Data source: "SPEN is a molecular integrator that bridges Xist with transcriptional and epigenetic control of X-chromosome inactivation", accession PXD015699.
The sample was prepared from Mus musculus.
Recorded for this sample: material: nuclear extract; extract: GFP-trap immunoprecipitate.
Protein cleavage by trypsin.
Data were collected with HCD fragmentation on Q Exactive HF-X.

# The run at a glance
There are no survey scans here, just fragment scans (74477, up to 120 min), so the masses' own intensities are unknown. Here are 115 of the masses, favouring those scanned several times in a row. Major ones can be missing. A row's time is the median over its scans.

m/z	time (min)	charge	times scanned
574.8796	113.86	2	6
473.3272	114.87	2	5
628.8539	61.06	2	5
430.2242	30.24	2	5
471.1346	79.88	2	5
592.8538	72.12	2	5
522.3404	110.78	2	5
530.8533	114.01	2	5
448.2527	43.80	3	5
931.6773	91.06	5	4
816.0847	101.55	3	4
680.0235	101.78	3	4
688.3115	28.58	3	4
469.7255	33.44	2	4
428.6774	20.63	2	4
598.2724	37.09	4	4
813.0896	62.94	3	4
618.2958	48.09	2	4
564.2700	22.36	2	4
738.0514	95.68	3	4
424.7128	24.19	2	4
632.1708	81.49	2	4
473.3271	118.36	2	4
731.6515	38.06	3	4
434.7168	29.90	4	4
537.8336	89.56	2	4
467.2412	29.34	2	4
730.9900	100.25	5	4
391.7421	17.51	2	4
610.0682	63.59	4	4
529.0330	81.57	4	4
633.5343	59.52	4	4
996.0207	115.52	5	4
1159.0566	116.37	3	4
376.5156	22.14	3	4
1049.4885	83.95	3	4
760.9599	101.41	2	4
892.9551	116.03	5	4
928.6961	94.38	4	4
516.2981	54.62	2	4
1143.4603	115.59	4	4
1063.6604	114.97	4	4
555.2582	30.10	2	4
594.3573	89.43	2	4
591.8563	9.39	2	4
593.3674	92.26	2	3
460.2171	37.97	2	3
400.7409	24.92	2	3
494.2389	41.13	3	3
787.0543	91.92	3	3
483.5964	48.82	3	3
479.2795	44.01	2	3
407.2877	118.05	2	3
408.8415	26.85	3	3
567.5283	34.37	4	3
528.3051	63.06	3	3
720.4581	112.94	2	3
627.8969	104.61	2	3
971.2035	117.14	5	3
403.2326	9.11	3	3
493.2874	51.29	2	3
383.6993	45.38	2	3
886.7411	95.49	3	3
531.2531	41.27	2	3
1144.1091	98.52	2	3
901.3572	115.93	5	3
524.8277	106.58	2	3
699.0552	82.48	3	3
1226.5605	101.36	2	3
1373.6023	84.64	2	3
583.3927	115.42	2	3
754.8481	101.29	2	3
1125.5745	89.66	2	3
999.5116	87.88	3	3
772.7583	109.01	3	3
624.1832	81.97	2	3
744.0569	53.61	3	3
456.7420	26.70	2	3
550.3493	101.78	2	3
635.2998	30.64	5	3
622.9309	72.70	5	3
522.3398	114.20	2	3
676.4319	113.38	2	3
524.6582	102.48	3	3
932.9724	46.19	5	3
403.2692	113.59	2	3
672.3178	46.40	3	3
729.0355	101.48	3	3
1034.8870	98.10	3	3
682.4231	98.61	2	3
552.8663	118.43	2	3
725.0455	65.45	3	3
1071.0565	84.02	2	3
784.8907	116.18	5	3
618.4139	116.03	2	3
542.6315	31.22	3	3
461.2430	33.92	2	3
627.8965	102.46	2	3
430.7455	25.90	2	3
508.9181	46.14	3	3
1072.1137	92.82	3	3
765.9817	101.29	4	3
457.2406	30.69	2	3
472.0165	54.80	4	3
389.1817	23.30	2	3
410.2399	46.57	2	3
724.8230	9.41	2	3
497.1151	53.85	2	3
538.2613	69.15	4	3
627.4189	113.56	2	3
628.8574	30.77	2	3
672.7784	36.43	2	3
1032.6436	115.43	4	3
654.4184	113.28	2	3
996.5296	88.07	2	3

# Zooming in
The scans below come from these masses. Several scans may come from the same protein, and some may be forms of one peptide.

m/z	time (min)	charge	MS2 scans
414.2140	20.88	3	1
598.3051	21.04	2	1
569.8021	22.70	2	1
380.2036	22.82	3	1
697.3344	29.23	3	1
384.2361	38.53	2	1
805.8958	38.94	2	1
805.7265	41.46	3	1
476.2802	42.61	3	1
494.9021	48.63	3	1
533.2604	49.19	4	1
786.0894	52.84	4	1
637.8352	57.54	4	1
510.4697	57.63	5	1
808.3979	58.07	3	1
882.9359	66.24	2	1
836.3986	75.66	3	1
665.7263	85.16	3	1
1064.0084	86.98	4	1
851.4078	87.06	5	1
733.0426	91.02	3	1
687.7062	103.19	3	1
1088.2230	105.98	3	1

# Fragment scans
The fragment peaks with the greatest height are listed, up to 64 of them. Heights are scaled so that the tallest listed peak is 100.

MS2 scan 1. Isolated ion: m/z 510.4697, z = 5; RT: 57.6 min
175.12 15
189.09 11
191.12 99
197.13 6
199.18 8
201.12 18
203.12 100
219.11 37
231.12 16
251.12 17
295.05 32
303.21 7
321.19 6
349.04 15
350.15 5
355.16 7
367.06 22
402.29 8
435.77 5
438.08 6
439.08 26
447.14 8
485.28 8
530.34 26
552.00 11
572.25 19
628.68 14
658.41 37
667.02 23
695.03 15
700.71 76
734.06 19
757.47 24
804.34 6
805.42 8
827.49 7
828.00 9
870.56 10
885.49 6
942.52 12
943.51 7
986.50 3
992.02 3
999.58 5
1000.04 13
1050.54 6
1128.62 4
Labelled peaks: 203.12 is internal MV-CO | 191.12 is a2+ | 700.71 is y17+++ | 219.11 is b2+ | 658.41 is y5+ | 530.34 is y4+ | 757.47 is y6+ | 667.02 is y16+++ | 201.12 is internal VT | 231.12 is internal MV | 628.68 is y15+++ | 1000.04 is y16++ | 942.52 is y15++ | 552.00 is y13+++ | 870.56 is y7+ | 447.14 is internal TDDD | 402.29 is y3+ | 827.49 is y13++ | 303.21 is y2+ | 321.19 is y5-NH3++ | 1050.54 is y17++ | 350.15 is b3+ | 999.58 is y8+ | 435.77 is y7++ | 1128.62 is y9+
Peptide: AFMVTDDDIRKQEELVQQVRK
Match confidence: confident, 99%

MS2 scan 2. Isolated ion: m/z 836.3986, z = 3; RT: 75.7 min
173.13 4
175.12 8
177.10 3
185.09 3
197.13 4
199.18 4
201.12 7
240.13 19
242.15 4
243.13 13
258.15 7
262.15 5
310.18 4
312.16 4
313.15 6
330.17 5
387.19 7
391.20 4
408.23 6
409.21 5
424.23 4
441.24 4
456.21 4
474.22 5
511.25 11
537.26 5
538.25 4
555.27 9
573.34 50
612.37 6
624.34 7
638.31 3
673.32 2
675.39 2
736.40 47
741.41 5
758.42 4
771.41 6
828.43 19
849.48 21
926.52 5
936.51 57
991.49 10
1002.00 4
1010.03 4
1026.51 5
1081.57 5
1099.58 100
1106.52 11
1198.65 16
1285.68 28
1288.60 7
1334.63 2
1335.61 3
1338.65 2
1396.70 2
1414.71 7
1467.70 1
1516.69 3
Labelled peaks: 240.13 is b2-H2O+ | 828.43 is y7+ | 511.25 is y4+ | 1106.52 is y9+ | 991.49 is y8+ | 1288.60 is b11+ | 258.15 is b2+ | 624.34 is y5+ | 612.37 is b5+ | 771.41 is y6+ | 741.41 is b6+ | 1026.51 is b9-H2O+ | 310.18 is y2+ | 1516.69 is b13+ | 185.09 is b3-NH3++ | 1334.63 is y11+
Peptide: KEQLLEDSTEDLDYGFLSNYK
Match confidence: confident, 99%

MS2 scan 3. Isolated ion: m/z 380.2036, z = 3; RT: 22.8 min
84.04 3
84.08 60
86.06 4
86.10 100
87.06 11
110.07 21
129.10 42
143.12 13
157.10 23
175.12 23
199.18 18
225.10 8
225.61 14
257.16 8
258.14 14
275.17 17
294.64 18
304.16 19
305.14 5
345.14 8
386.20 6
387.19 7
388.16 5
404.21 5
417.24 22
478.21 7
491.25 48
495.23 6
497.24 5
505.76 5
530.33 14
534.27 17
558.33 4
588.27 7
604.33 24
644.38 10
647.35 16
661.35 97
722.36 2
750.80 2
Labelled peaks: 86.10 is imm(L/I) | 84.08 is imm(K-NH3) | 175.12 is y1+ | 417.24 is y3+ | 110.07 is imm(H) | 304.16 is y2+ | 530.33 is y4+ | 87.06 is imm(N) | 644.38 is y5+ | 478.21 is b4-NH3+ | 495.23 is b4+ | 305.14 is b5++ | 497.24 is y8-NH3++ | 505.76 is y8++ | 84.04 is imm(E-H2O) | 722.36 is b6+
Peptide: KDNHNLIER
Match confidence: confident, 99%

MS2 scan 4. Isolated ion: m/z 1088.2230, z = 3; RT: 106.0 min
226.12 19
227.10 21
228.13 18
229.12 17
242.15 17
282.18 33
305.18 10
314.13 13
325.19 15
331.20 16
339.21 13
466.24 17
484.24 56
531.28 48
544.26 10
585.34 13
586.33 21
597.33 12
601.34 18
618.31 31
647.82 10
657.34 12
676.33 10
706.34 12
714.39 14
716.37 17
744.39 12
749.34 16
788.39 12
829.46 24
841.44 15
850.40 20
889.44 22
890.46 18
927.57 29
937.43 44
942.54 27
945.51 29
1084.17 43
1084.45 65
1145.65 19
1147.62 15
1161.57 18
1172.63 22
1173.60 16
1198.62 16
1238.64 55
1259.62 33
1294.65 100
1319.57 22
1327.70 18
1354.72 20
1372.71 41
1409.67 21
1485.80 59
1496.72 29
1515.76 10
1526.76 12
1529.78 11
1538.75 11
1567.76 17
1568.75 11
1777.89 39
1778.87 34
Labelled peaks: 1294.65 is y12+ | 1485.80 is b13+ | 484.24 is internal PLASD | 531.28 is y5+ | 937.43 is y9+ | 1372.71 is b12+ | 1777.89 is y17+ | 282.18 is internal PLA | 1259.62 is b11+ | 618.31 is y6+ | 1496.72 is y14+ | 942.54 is b8+ | 829.46 is b7+ | 889.44 is y17++ | 1409.67 is y13+ | 227.10 is b2-NH3+ | 1354.72 is b12-H2O+ | 850.40 is y8+ | 226.12 is b2-H2O+ | 716.37 is b6+ | 1567.76 is y15+ | 229.12 is internal DL | 749.34 is y7+ | 1198.62 is b22-NH3++ | 314.13 is internal SPE | 339.21 is b3-H2O+ | 647.82 is y12++ | 305.18 is y3+
Peptide: KDLDLMLLDDSLLPLASDPLFSTMSPEASK
Match confidence: confident, 99%

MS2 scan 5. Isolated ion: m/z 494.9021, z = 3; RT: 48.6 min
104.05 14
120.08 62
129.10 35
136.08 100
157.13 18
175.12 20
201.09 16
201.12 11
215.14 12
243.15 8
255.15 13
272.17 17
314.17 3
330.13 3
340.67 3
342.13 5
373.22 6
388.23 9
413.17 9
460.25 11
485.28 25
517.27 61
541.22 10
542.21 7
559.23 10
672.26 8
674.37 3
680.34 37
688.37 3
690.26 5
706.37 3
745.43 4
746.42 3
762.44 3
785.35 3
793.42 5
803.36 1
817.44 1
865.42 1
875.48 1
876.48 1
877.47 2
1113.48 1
Labelled peaks: 136.08 is imm(Y) | 517.27 is y5+ | 680.34 is y6+ | 175.12 is y1+ | 272.17 is y2+ | 201.09 is internal EA | 104.05 is imm(M) | 255.15 is y2-NH3+ | 460.25 is y4+ | 559.23 is b5+ | 541.22 is b5-H2O+ | 413.17 is b4-NH3+ | 672.26 is b6-H2O+ | 542.21 is b5-NH3+ | 373.22 is y3+ | 342.13 is b3-NH3+ | 793.42 is y7+ | 330.13 is internal EAE | 785.35 is b7-H2O+ | 340.67 is y6++ | 803.36 is b7+
Peptide: QTEAEMLYGSTPR
Match confidence: confident, 99%

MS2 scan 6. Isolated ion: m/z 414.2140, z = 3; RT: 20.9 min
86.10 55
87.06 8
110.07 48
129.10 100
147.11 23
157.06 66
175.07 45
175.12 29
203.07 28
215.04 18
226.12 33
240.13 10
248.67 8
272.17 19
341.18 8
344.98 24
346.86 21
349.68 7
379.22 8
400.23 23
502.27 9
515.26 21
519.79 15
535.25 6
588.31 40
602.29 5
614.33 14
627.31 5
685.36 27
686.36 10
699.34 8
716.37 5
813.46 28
Labelled peaks: 175.07 is a2+ | 175.12 is y1+ | 813.46 is y7+ | 203.07 is b2+ | 685.36 is y6+ | 400.23 is y3+ | 346.86 is y9+++ | 515.26 is y4+ | 272.17 is y2+ | 519.79 is y9++ | 614.33 is y5+ | 627.31 is b6+
Peptide: SDPQKAVDQPR
Match confidence: confident, 99%

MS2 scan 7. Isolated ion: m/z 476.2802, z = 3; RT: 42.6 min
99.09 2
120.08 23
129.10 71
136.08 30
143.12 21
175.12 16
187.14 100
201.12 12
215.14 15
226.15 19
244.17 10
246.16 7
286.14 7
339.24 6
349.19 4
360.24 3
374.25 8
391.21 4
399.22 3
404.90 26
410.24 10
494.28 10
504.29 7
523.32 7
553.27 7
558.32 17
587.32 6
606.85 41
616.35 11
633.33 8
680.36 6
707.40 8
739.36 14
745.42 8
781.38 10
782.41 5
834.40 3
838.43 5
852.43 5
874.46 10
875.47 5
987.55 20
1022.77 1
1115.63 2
Labelled peaks: 187.14 is a2+ | 606.85 is y10++ | 404.90 is y10+++ | 987.55 is y8+ | 226.15 is internal PK | 558.32 is y9++ | 175.12 is y1+ | 215.14 is b2+ | 874.46 is y7+ | 244.17 is y4++ | 494.28 is y8++ | 745.42 is y6+ | 374.25 is y3+ | 246.16 is y2+ | 339.24 is internal LPK | 1115.63 is y9+
Peptide: TLPKLEEELKAR
Match confidence: confident, 99%
Further peaks fit a co-eluting peptide: RSFIESNV (2+, m/z 476.25): 391.21 is b3+ | 504.29 is b4+ | 633.33 is b5+ | 834.40 is b7+

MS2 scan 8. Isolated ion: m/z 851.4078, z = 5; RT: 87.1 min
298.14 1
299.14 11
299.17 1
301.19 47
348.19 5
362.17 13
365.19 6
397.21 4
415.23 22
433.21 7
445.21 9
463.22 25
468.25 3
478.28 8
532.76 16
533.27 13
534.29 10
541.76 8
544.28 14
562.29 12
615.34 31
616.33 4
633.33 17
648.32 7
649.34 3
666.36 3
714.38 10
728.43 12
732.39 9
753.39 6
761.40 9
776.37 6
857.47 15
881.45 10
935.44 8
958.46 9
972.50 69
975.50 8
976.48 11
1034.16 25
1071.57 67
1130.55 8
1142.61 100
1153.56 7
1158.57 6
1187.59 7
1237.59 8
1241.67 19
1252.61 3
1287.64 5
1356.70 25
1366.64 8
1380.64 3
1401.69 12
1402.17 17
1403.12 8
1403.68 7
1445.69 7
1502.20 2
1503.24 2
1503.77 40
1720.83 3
Labelled peaks: 1034.16 is y27+++ | 532.76 is b12-H2O++ | 881.45 is b10+ | 761.40 is y6+ | 958.46 is y8-NH3+ | 541.76 is b12++ | 1237.59 is y10+ | 975.50 is y8+ | 478.28 is b5+ | 1366.64 is y11+ | 648.32 is y5+ | 1153.56 is b13+ | 753.39 is b8+ | 365.19 is b4+ | 1287.64 is y22++ | 666.36 is b7+ | 1720.83 is y14+ | 1502.20 is y26++
Peptide: AGHVLSTSAGNSAPNSPMAMLHISSNPEKEFDDVIDNIMR
Match confidence: fairly confident, 90%

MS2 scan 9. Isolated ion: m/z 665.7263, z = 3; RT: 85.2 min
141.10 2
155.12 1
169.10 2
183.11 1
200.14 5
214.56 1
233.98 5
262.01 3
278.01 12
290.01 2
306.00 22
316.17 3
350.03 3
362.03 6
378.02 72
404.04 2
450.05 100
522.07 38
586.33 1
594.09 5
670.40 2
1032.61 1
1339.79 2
Labelled peaks: 200.14 is a2+ | 670.40 is y12++ | 1339.79 is y12+
Peptide: NIPAFLPNVLSLKEALQK
Match confidence: tentative, 60%

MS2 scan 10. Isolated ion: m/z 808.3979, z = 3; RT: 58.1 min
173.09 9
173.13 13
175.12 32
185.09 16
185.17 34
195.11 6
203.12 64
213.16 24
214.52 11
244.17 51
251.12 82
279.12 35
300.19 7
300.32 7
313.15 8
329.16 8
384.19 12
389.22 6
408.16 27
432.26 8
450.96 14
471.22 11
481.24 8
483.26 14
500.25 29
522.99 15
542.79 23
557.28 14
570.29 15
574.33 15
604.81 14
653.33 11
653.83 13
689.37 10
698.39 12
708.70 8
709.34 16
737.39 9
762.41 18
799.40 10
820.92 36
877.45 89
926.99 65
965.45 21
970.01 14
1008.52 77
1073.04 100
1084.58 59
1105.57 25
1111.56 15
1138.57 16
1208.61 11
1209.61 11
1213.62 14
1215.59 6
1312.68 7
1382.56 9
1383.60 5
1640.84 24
Labelled peaks: 1073.04 is y16++ | 877.45 is y13++ | 251.12 is a2+ | 1008.52 is y15++ | 926.99 is y14++ | 279.12 is b2+ | 175.12 is y1+ | 408.16 is b3+ | 762.41 is y11++ | 1138.57 is y17++ | 557.28 is internal QWEL | 698.39 is y10++ | 689.37 is y10-H2O++ | 432.26 is y3+
Peptide: FMEYVTEQWELHRLEKER
Match confidence: confident, 99%

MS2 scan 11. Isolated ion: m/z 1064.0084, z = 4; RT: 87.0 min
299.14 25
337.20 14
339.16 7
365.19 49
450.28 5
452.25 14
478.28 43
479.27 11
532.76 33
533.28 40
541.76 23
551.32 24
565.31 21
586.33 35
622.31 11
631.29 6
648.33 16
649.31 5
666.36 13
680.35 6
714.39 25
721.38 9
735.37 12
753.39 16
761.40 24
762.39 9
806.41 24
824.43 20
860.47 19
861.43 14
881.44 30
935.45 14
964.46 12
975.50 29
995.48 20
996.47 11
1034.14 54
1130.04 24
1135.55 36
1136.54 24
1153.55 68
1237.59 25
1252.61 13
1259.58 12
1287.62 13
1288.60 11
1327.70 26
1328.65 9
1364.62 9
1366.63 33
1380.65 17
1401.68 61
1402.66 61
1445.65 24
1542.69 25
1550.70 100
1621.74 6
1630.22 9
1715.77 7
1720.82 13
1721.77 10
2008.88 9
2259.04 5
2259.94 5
The same neutral mass as scan 8, at another charge and at about the same time. Recurring here: scan 8's b13+, y6+, y8+, y10+, y11+, y14+, y22++ and y27+++.
Labelled peaks: 1153.55 is b13+ | 1401.68 is y24++ | 1034.14 is y27+++ | 365.19 is b4+ | 478.28 is b5+ | 533.28 is y4+ | 1135.55 is b13-H2O+ | 1366.63 is y11+ | 532.76 is b12-H2O++ | 881.44 is b10+ | 975.50 is y8+ | 1237.59 is y10+ | 299.14 is internal PNS | 761.40 is y6+ | 1136.54 is b13-NH3+ | 806.41 is b9-H2O+ | 1130.04 is y19++ | 541.76 is b12++ | 565.31 is b6+ | 824.43 is b9+ | 995.48 is b11+ | 860.47 is y7+ | 753.39 is b8+ | 337.20 is a4+ | 1287.62 is y22++ | 1720.82 is y14+ | 666.36 is b7+ | 735.37 is b8-H2O+ | 996.47 is y17-NH3++ | 631.29 is y5-NH3+ | 450.28 is a5+ | 2259.04 is y19+
Peptide: AGHVLSTSAGNSAPNSPMAMLHISSNPEKEFDDVIDNIMR
Match confidence: confident, 99%

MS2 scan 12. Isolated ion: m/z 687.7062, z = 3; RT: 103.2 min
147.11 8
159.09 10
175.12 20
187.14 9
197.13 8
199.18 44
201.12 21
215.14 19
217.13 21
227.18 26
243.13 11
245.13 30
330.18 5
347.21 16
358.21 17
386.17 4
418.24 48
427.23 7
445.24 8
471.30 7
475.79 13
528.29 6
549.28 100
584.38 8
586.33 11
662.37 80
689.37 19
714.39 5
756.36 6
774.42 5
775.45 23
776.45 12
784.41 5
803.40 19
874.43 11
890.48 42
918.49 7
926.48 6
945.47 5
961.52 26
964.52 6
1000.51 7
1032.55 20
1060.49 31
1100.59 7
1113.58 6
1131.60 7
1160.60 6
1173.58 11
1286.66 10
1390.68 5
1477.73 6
Labelled peaks: 549.28 is y5+ | 662.37 is y6+ | 418.24 is y4+ | 199.18 is a2+ | 890.48 is y8+ | 245.13 is internal PF | 227.18 is b2+ | 961.52 is y9+ | 775.45 is y7+ | 201.12 is internal LS | 217.13 is internal PF-CO | 175.12 is y1+ | 1032.55 is y10+ | 358.21 is internal LPF | 347.21 is y3+ | 1286.66 is b12+ | 584.38 is b5+ | 445.24 is internal PFLS | 471.30 is b4+ | 1100.59 is b10+ | 1160.60 is y11+ | 1477.73 is y14+ | 1390.68 is y13+ | 330.18 is y3-NH3+ | 386.17 is internal QAAD
Peptide: ILPFLSTEQAADILMATAR
Match confidence: confident, 99%

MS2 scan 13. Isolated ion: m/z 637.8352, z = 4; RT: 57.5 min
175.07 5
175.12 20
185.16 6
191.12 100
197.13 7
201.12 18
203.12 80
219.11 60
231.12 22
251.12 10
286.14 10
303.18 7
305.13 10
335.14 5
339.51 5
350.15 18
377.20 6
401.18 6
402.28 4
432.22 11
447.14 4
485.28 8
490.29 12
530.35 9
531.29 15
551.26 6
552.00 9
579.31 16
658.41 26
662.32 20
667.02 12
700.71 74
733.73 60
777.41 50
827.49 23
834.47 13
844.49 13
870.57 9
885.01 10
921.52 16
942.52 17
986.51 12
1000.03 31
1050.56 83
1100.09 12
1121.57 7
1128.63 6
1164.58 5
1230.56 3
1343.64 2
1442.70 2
Same neutral mass as scan 1, in a different charge state and at about the same time. Recurring here: scan 1's y9+, y13++, y13+++, y15++, y16++, y16+++, y17++ and y17+++.
Labelled peaks: 191.12 is a2+ | 1050.56 is y17++ | 203.12 is internal MV-CO | 700.71 is y17+++ | 219.11 is b2+ | 733.73 is y18+++ | 777.41 is y19+++ | 1000.03 is y16++ | 827.49 is y13++ | 231.12 is internal MV | 350.15 is b3+ | 201.12 is internal VT | 942.52 is y15++ | 667.02 is y16+++ | 1100.09 is y18++ | 885.01 is y14++ | 552.00 is y13+++ | 1128.63 is y9+ | 447.14 is internal TDDD | 402.28 is y3+
Peptide: AFMVTDDDIRKQEELVQQVRK
Match confidence: confident, 99%
Further peaks fit a co-eluting peptide: EGHQVALLSGEMMVEQR (3+, m/z 638.65): 175.12 is y1+ | 303.18 is y2+ | 432.22 is y3+ | 531.29 is y4+ | 551.26 is b5+ | 1121.57 is b11+

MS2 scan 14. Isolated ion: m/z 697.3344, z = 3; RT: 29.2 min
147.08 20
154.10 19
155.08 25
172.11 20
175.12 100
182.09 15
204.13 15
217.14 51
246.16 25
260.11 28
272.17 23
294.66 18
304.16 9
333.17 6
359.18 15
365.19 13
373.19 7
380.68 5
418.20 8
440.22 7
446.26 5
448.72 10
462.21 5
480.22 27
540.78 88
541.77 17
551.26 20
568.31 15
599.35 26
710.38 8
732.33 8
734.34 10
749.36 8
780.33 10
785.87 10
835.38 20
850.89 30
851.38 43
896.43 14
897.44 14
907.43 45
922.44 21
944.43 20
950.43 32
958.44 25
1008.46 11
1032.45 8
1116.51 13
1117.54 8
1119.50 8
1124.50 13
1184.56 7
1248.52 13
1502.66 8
Labelled peaks: 175.12 is y1+ | 907.43 is y14-NH3++ | 850.89 is y13-NH3++ | 260.11 is b2+ | 958.44 is b15++ | 294.66 is y4++ | 359.18 is y5++ | 1116.51 is b9+ | 304.16 is y2+ | 1502.66 is b12+ | 373.19 is b3+
Peptide: MQLMREQAQQEEQRER
Match confidence: fairly confident, 90%

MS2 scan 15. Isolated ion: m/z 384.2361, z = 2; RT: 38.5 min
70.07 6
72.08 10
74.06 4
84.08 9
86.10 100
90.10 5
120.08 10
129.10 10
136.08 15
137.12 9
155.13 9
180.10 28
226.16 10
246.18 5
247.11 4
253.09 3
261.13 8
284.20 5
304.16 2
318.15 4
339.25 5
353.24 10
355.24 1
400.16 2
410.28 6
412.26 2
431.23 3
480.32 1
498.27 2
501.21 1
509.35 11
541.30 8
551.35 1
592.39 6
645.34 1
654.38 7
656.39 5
Labelled peaks: 86.10 is imm(L/I) | 541.30 is y5+ | 654.38 is y6+ | 284.20 is b3+ | 355.24 is b4+
Peptide: ILGADLR[Label:13C(6)15N(4)]
Match confidence: doubtful, 25%
Runners-up: IIGADLR[Label:13C(6)15N(4)] (doubtful, 25%)

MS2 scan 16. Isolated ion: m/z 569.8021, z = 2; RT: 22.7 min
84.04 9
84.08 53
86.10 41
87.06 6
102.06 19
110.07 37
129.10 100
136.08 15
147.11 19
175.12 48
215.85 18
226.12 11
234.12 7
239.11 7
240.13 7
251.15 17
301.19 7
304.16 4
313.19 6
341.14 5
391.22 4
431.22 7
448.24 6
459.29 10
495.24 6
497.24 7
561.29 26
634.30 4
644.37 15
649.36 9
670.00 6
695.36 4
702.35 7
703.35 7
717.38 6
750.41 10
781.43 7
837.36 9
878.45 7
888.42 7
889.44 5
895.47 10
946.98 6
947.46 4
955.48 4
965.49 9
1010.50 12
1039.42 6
Same neutral mass as scan 3, in a different charge state and at about the same time. Shared peaks include that scan's b4+, y1+, y2+ and y5+.
Labelled peaks: 84.08 is imm(K-NH3) | 175.12 is y1+ | 86.10 is imm(L/I) | 110.07 is imm(H) | 561.29 is prec-NH3++ | 102.06 is imm(E) | 644.37 is y5+ | 1010.50 is y8+ | 226.12 is b2-H2O+ | 895.47 is y7+ | 84.04 is imm(E-H2O) | 878.45 is y7-NH3+ | 497.24 is y8-NH3++ | 781.43 is y6+ | 239.11 is b4-H2O++ | 448.24 is y7++ | 495.24 is b4+ | 87.06 is imm(N) | 341.14 is b3-NH3+ | 947.46 is b8-NH3+ | 391.22 is y6++ | 304.16 is y2+
Peptide: KDNHNLIER
Match confidence: confident, 99%

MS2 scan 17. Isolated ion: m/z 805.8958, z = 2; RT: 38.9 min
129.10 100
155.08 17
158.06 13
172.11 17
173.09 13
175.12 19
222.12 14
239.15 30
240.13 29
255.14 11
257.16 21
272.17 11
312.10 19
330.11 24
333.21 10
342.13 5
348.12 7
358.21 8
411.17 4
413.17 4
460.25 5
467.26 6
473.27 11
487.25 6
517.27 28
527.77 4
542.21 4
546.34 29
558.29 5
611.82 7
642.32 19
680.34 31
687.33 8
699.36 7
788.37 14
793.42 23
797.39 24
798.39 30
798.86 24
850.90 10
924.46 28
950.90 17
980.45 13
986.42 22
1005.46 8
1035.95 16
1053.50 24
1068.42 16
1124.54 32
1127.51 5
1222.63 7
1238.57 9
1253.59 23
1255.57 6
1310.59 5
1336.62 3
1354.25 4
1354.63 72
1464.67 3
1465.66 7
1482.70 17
Compared with scan 5, this peptide measures about 128.09 Da heavier. Recurring here: that scan's y1+, y2+, y4+, y5+, y6+ and y7+. Moved by the same mass: that scan's b5+ to 687.33 (b6+ here).
Labelled peaks: 1354.63 is y12+ | 1124.54 is y10+ | 680.34 is y6+ | 239.15 is b2-H2O+ | 240.13 is b2-NH3+ | 924.46 is y8+ | 517.27 is y5+ | 1053.50 is y9+ | 793.42 is y7+ | 1253.59 is y11+ | 257.16 is b2+ | 175.12 is y1+ | 1482.70 is y13+ | 255.14 is y2-NH3+ | 272.17 is y2+ | 1238.57 is b11+ | 358.21 is b3+ | 687.33 is b6+ | 1465.66 is y13-NH3+ | 460.25 is y4+ | 558.29 is b5+ | 1336.62 is y12-H2O+
Peptide: KQTEAEMLYGSTPR
Match confidence: confident, 99%

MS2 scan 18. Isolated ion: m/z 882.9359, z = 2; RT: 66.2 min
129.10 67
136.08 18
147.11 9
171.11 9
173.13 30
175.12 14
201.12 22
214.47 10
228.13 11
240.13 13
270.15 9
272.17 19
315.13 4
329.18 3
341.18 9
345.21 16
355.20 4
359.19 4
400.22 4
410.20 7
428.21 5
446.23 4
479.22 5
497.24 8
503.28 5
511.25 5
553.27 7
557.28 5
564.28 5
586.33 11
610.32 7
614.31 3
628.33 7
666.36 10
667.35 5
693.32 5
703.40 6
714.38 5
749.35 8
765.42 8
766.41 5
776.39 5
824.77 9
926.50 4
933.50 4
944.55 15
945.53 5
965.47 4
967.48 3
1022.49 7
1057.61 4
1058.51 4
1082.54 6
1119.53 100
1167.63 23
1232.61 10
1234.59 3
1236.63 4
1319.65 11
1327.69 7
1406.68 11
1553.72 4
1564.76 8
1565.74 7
Labelled peaks: 1119.53 is y9+ | 173.13 is a2+ | 201.12 is b2+ | 272.17 is y2+ | 136.08 is imm(Y) | 175.12 is y1+ | 1406.68 is y12+ | 1319.65 is y11+ | 1232.61 is y10+ | 341.18 is b4-H2O+ | 270.15 is b3-H2O+ | 1564.76 is y14+ | 628.33 is b7-H2O+ | 1022.49 is y8+ | 693.32 is y5+ | 564.28 is y4+ | 428.21 is b5-H2O+ | 359.19 is b4+ | 446.23 is b5+
Peptide: TVSASSLPSLEEYEPR
Match confidence: confident, 99%

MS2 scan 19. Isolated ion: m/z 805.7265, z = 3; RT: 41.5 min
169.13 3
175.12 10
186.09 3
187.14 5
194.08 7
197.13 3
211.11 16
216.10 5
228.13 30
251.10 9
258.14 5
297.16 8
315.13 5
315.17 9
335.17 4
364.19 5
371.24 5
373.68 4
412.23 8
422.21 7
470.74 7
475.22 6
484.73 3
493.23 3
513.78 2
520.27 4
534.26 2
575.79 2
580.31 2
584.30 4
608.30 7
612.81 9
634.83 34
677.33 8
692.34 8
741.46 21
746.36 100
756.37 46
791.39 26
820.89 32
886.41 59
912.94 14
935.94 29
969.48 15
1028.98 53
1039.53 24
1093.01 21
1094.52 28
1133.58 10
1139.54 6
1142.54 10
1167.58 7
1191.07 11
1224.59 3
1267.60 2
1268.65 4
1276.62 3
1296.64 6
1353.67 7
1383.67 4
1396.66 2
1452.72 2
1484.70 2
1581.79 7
Labelled peaks: 886.41 is b15-NH3++ | 228.13 is b2+ | 1094.52 is y18++ | 791.39 is y13++ | 211.11 is b2-NH3+ | 969.48 is y16++ | 912.94 is y15++ | 1133.58 is y9+ | 315.17 is b3+ | 692.34 is y11++ | 412.23 is y3+ | 297.16 is b3-H2O+ | 1581.79 is y13+ | 1296.64 is y10+ | 258.14 is y2-NH3+ | 364.19 is internal SYL | 1383.67 is y11+ | 493.23 is internal SYLE
Peptide: VQSYLENPTSYHLQQSQHQK
Match confidence: confident, 99%
Further peaks fit a co-eluting peptide: RPQYSNPPVQGEVMEGADNQGAGEQGRPVR (4+, m/z 806.64): 175.12 is y1+ | 371.24 is y3+ | 746.36 is b6+ | 1039.53 is b9+ | 1167.58 is b10+ | 1268.65 is y12+ | 1452.72 is b13+

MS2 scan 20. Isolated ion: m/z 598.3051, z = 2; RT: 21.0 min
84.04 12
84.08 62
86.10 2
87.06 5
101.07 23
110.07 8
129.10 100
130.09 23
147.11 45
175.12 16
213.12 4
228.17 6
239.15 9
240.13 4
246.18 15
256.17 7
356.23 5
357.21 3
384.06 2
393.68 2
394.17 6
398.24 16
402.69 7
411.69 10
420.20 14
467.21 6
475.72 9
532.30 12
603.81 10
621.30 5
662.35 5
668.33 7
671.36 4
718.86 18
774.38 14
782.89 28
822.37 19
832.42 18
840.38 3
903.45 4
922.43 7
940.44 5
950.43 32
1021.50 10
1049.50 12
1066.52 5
Labelled peaks: 129.10 is y1-H2O+ | 84.08 is imm(K-NH3) | 147.11 is y1+ | 950.43 is b8+ | 130.09 is y1-NH3+ | 101.07 is imm(Q) | 822.37 is b7+ | 246.18 is y2+ | 1049.50 is b9+ | 84.04 is imm(Q-NH3) | 411.69 is b7++ | 239.15 is b2-NH3+ | 475.72 is b8++ | 922.43 is y8-H2O+ | 402.69 is b7-H2O++ | 256.17 is b2+ | 228.17 is y2-H2O+ | 467.21 is b8-NH3++ | 621.30 is b5+ | 87.06 is imm(N) | 662.35 is y6+ | 940.44 is y8+ | 356.23 is y3-H2O+ | 357.21 is y3-NH3+
Peptide: VRYDSSNQVK
Match confidence: confident, 99%

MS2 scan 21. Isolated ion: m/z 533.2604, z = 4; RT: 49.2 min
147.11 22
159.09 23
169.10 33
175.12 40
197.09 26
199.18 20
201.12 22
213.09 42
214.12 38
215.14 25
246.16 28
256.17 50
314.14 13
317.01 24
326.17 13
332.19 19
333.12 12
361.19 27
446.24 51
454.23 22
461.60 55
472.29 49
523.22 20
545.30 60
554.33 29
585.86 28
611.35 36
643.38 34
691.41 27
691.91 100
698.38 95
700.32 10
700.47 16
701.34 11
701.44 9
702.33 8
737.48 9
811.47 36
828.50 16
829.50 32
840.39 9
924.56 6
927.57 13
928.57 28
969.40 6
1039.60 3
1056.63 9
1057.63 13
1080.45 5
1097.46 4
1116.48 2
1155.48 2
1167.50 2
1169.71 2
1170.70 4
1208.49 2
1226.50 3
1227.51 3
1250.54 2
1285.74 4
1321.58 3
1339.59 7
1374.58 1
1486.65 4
Labelled peaks: 545.30 is y5+ | 446.24 is y4+ | 215.14 is a2+ | 159.09 is imm(W) | 147.11 is y1+ | 332.19 is y3+ | 1339.59 is b11+ | 1486.65 is b12+ | 1321.58 is b11-H2O+ | 1250.54 is b10-H2O+
Peptide: IEQWEQEHSTAFVVNGQK
Match confidence: fairly confident, 90%

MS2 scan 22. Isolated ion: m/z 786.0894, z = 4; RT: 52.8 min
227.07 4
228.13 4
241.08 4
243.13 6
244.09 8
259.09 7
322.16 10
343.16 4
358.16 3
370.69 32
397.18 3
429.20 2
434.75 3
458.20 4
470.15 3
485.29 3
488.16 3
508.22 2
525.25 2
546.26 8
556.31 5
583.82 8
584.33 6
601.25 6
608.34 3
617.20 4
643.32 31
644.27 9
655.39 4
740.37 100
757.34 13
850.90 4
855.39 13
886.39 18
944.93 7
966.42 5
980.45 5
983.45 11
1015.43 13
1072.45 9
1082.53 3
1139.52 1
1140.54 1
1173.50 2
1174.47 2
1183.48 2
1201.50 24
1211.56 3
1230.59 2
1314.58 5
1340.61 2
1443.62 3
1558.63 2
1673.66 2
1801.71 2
Labelled peaks: 740.37 is y7+ | 370.69 is y7++ | 643.32 is y6+ | 1201.50 is b11+ | 886.39 is b8+ | 1015.43 is b9+ | 855.39 is y8+ | 757.34 is b7+ | 983.45 is y9+ | 322.16 is y6++ | 644.27 is b6+ | 1072.45 is b10+ | 244.09 is internal QD | 546.26 is y5+ | 259.09 is internal EE | 601.25 is b11++ | 243.13 is internal EL | 1314.58 is b12+ | 966.42 is y9-NH3+ | 343.16 is internal VQD | 458.20 is b4+ | 228.13 is internal VQ | 241.08 is internal EE-H2O | 1443.62 is b13+ | 1082.53 is y10+ | 1211.56 is y11+ | 358.16 is internal LED | 508.22 is b9++ | 429.20 is internal GELE | 1183.48 is b11-H2O+ | 1173.50 is a11+ | 1340.61 is y12+ | 1673.66 is b15+
Peptide: GREDGELEEGELEDDGAEEVQDPPGGQER
Match confidence: confident, 99%

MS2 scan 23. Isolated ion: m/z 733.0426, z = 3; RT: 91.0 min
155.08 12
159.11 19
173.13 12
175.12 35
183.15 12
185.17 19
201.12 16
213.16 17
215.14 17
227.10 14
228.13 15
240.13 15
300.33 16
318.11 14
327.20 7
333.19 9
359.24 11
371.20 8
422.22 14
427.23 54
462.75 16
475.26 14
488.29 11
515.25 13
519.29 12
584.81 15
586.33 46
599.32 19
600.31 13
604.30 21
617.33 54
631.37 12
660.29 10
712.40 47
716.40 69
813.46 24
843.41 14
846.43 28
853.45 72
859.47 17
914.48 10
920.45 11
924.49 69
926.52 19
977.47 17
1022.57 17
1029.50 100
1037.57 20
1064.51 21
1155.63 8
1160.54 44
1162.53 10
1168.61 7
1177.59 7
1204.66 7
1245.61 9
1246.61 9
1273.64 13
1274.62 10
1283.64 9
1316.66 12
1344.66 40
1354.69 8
Labelled peaks: 1029.50 is b9+ | 853.45 is y7+ | 924.49 is y8+ | 716.40 is y6+ | 427.23 is y7++ | 617.33 is y5+ | 712.40 is b6+ | 1160.54 is b10+ | 1344.66 is b12+ | 175.12 is y1+ | 846.43 is b15-H2O++ | 1037.57 is y9+ | 599.32 is b5+ | 462.75 is y8++ | 584.81 is y10++ | 422.22 is b7++ | 318.11 is internal MAD | 1273.64 is b11+ | 515.25 is b9++ | 600.31 is y5-NH3+ | 1316.66 is a12+ | 519.29 is y9++ | 488.29 is y4+ | 359.24 is y3+ | 914.48 is b8+ | 1283.64 is y11+ | 1354.69 is y12+ | 1168.61 is y10+
Peptide: RLEEALMADMLAHVEELAR
Match confidence: confident, 99%

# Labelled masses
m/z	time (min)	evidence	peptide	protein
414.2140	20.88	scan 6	SDPQKAVDQPR	Mbd3
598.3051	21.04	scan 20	VRYDSSNQVK	Mbd3
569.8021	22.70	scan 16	KDNHNLIER	Tfeb (or a close relative)
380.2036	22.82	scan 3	KDNHNLIER	Tfeb (or a close relative)
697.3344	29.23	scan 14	MQLMREQAQQEEQRER	Tfeb
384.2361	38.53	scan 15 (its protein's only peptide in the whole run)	ILGADLR[Label:13C(6)15N(4)] (only a guess)	Lcmt2, if the peptide is right (rests on one peptide)
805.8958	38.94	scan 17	KQTEAEMLYGSTPR	Prc1
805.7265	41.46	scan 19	VQSYLENPTSYHLQQSQHQK	Tfeb
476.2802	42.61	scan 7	TLPKLEEELKAR	Prc1
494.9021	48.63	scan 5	QTEAEMLYGSTPR	Prc1
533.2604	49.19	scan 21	IEQWEQEHSTAFVVNGQK	Prc1
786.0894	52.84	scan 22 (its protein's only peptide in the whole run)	GREDGELEEGELEDDGAEEVQDPPGGQER	Zc3h4 (rests on one peptide)
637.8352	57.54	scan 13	AFMVTDDDIRKQEELVQQVRK	Mbd3
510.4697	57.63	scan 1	AFMVTDDDIRKQEELVQQVRK	Mbd3
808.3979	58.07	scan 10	FMEYVTEQWELHRLEKER	Prc1
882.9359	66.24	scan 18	TVSASSLPSLEEYEPR	Helz
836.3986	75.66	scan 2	KEQLLEDSTEDLDYGFLSNYK	Helz
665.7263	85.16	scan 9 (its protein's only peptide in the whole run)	NIPAFLPNVLSLKEALQK (uncertain)	Kdm5a, if the peptide is right (rests on one peptide)
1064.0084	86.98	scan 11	AGHVLSTSAGNSAPNSPMAMLHISSNPEKEFDDVIDNIMR	Tfeb
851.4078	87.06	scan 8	AGHVLSTSAGNSAPNSPMAMLHISSNPEKEFDDVIDNIMR	Tfeb
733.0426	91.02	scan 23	RLEEALMADMLAHVEELAR	Mbd3
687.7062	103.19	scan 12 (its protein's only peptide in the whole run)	ILPFLSTEQAADILMATAR	Patl1 (rests on one peptide)
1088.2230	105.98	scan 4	KDLDLMLLDDSLLPLASDPLFSTMSPEASK	Tfeb

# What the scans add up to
- Scans 1, 6, 13, 20 and 23: 4 peptides of Methyl-CpG-binding domain protein 3 (Mbd3, Q9Z2D8). These scans cover residues 81-90, 125-135 and 217-256 of its 285 residues.
- Scans 2 and 18: 2 peptides of Probable helicase with zinc finger domain (Helz, Q6DFV5). These scans cover residues 1012-1032 and 1758-1773 of its 1964 residues.
- Scans 3, 4, 8, 11, 14, 16 and 19: 5 peptides of Transcription factor EB (Tfeb, Q9R210). These scans cover residues 9-24, 71-90, 126-165, 236-244 and 430-459 of its 475 residues. 1 of the peptides could also come from a close relative.
- Scans 5, 7, 10, 17 and 21: 5 peptides of Protein regulator of cytokinesis 1 (Prc1, Q99K43). These scans cover residues 398-445 and 456-469 of its 603 residues.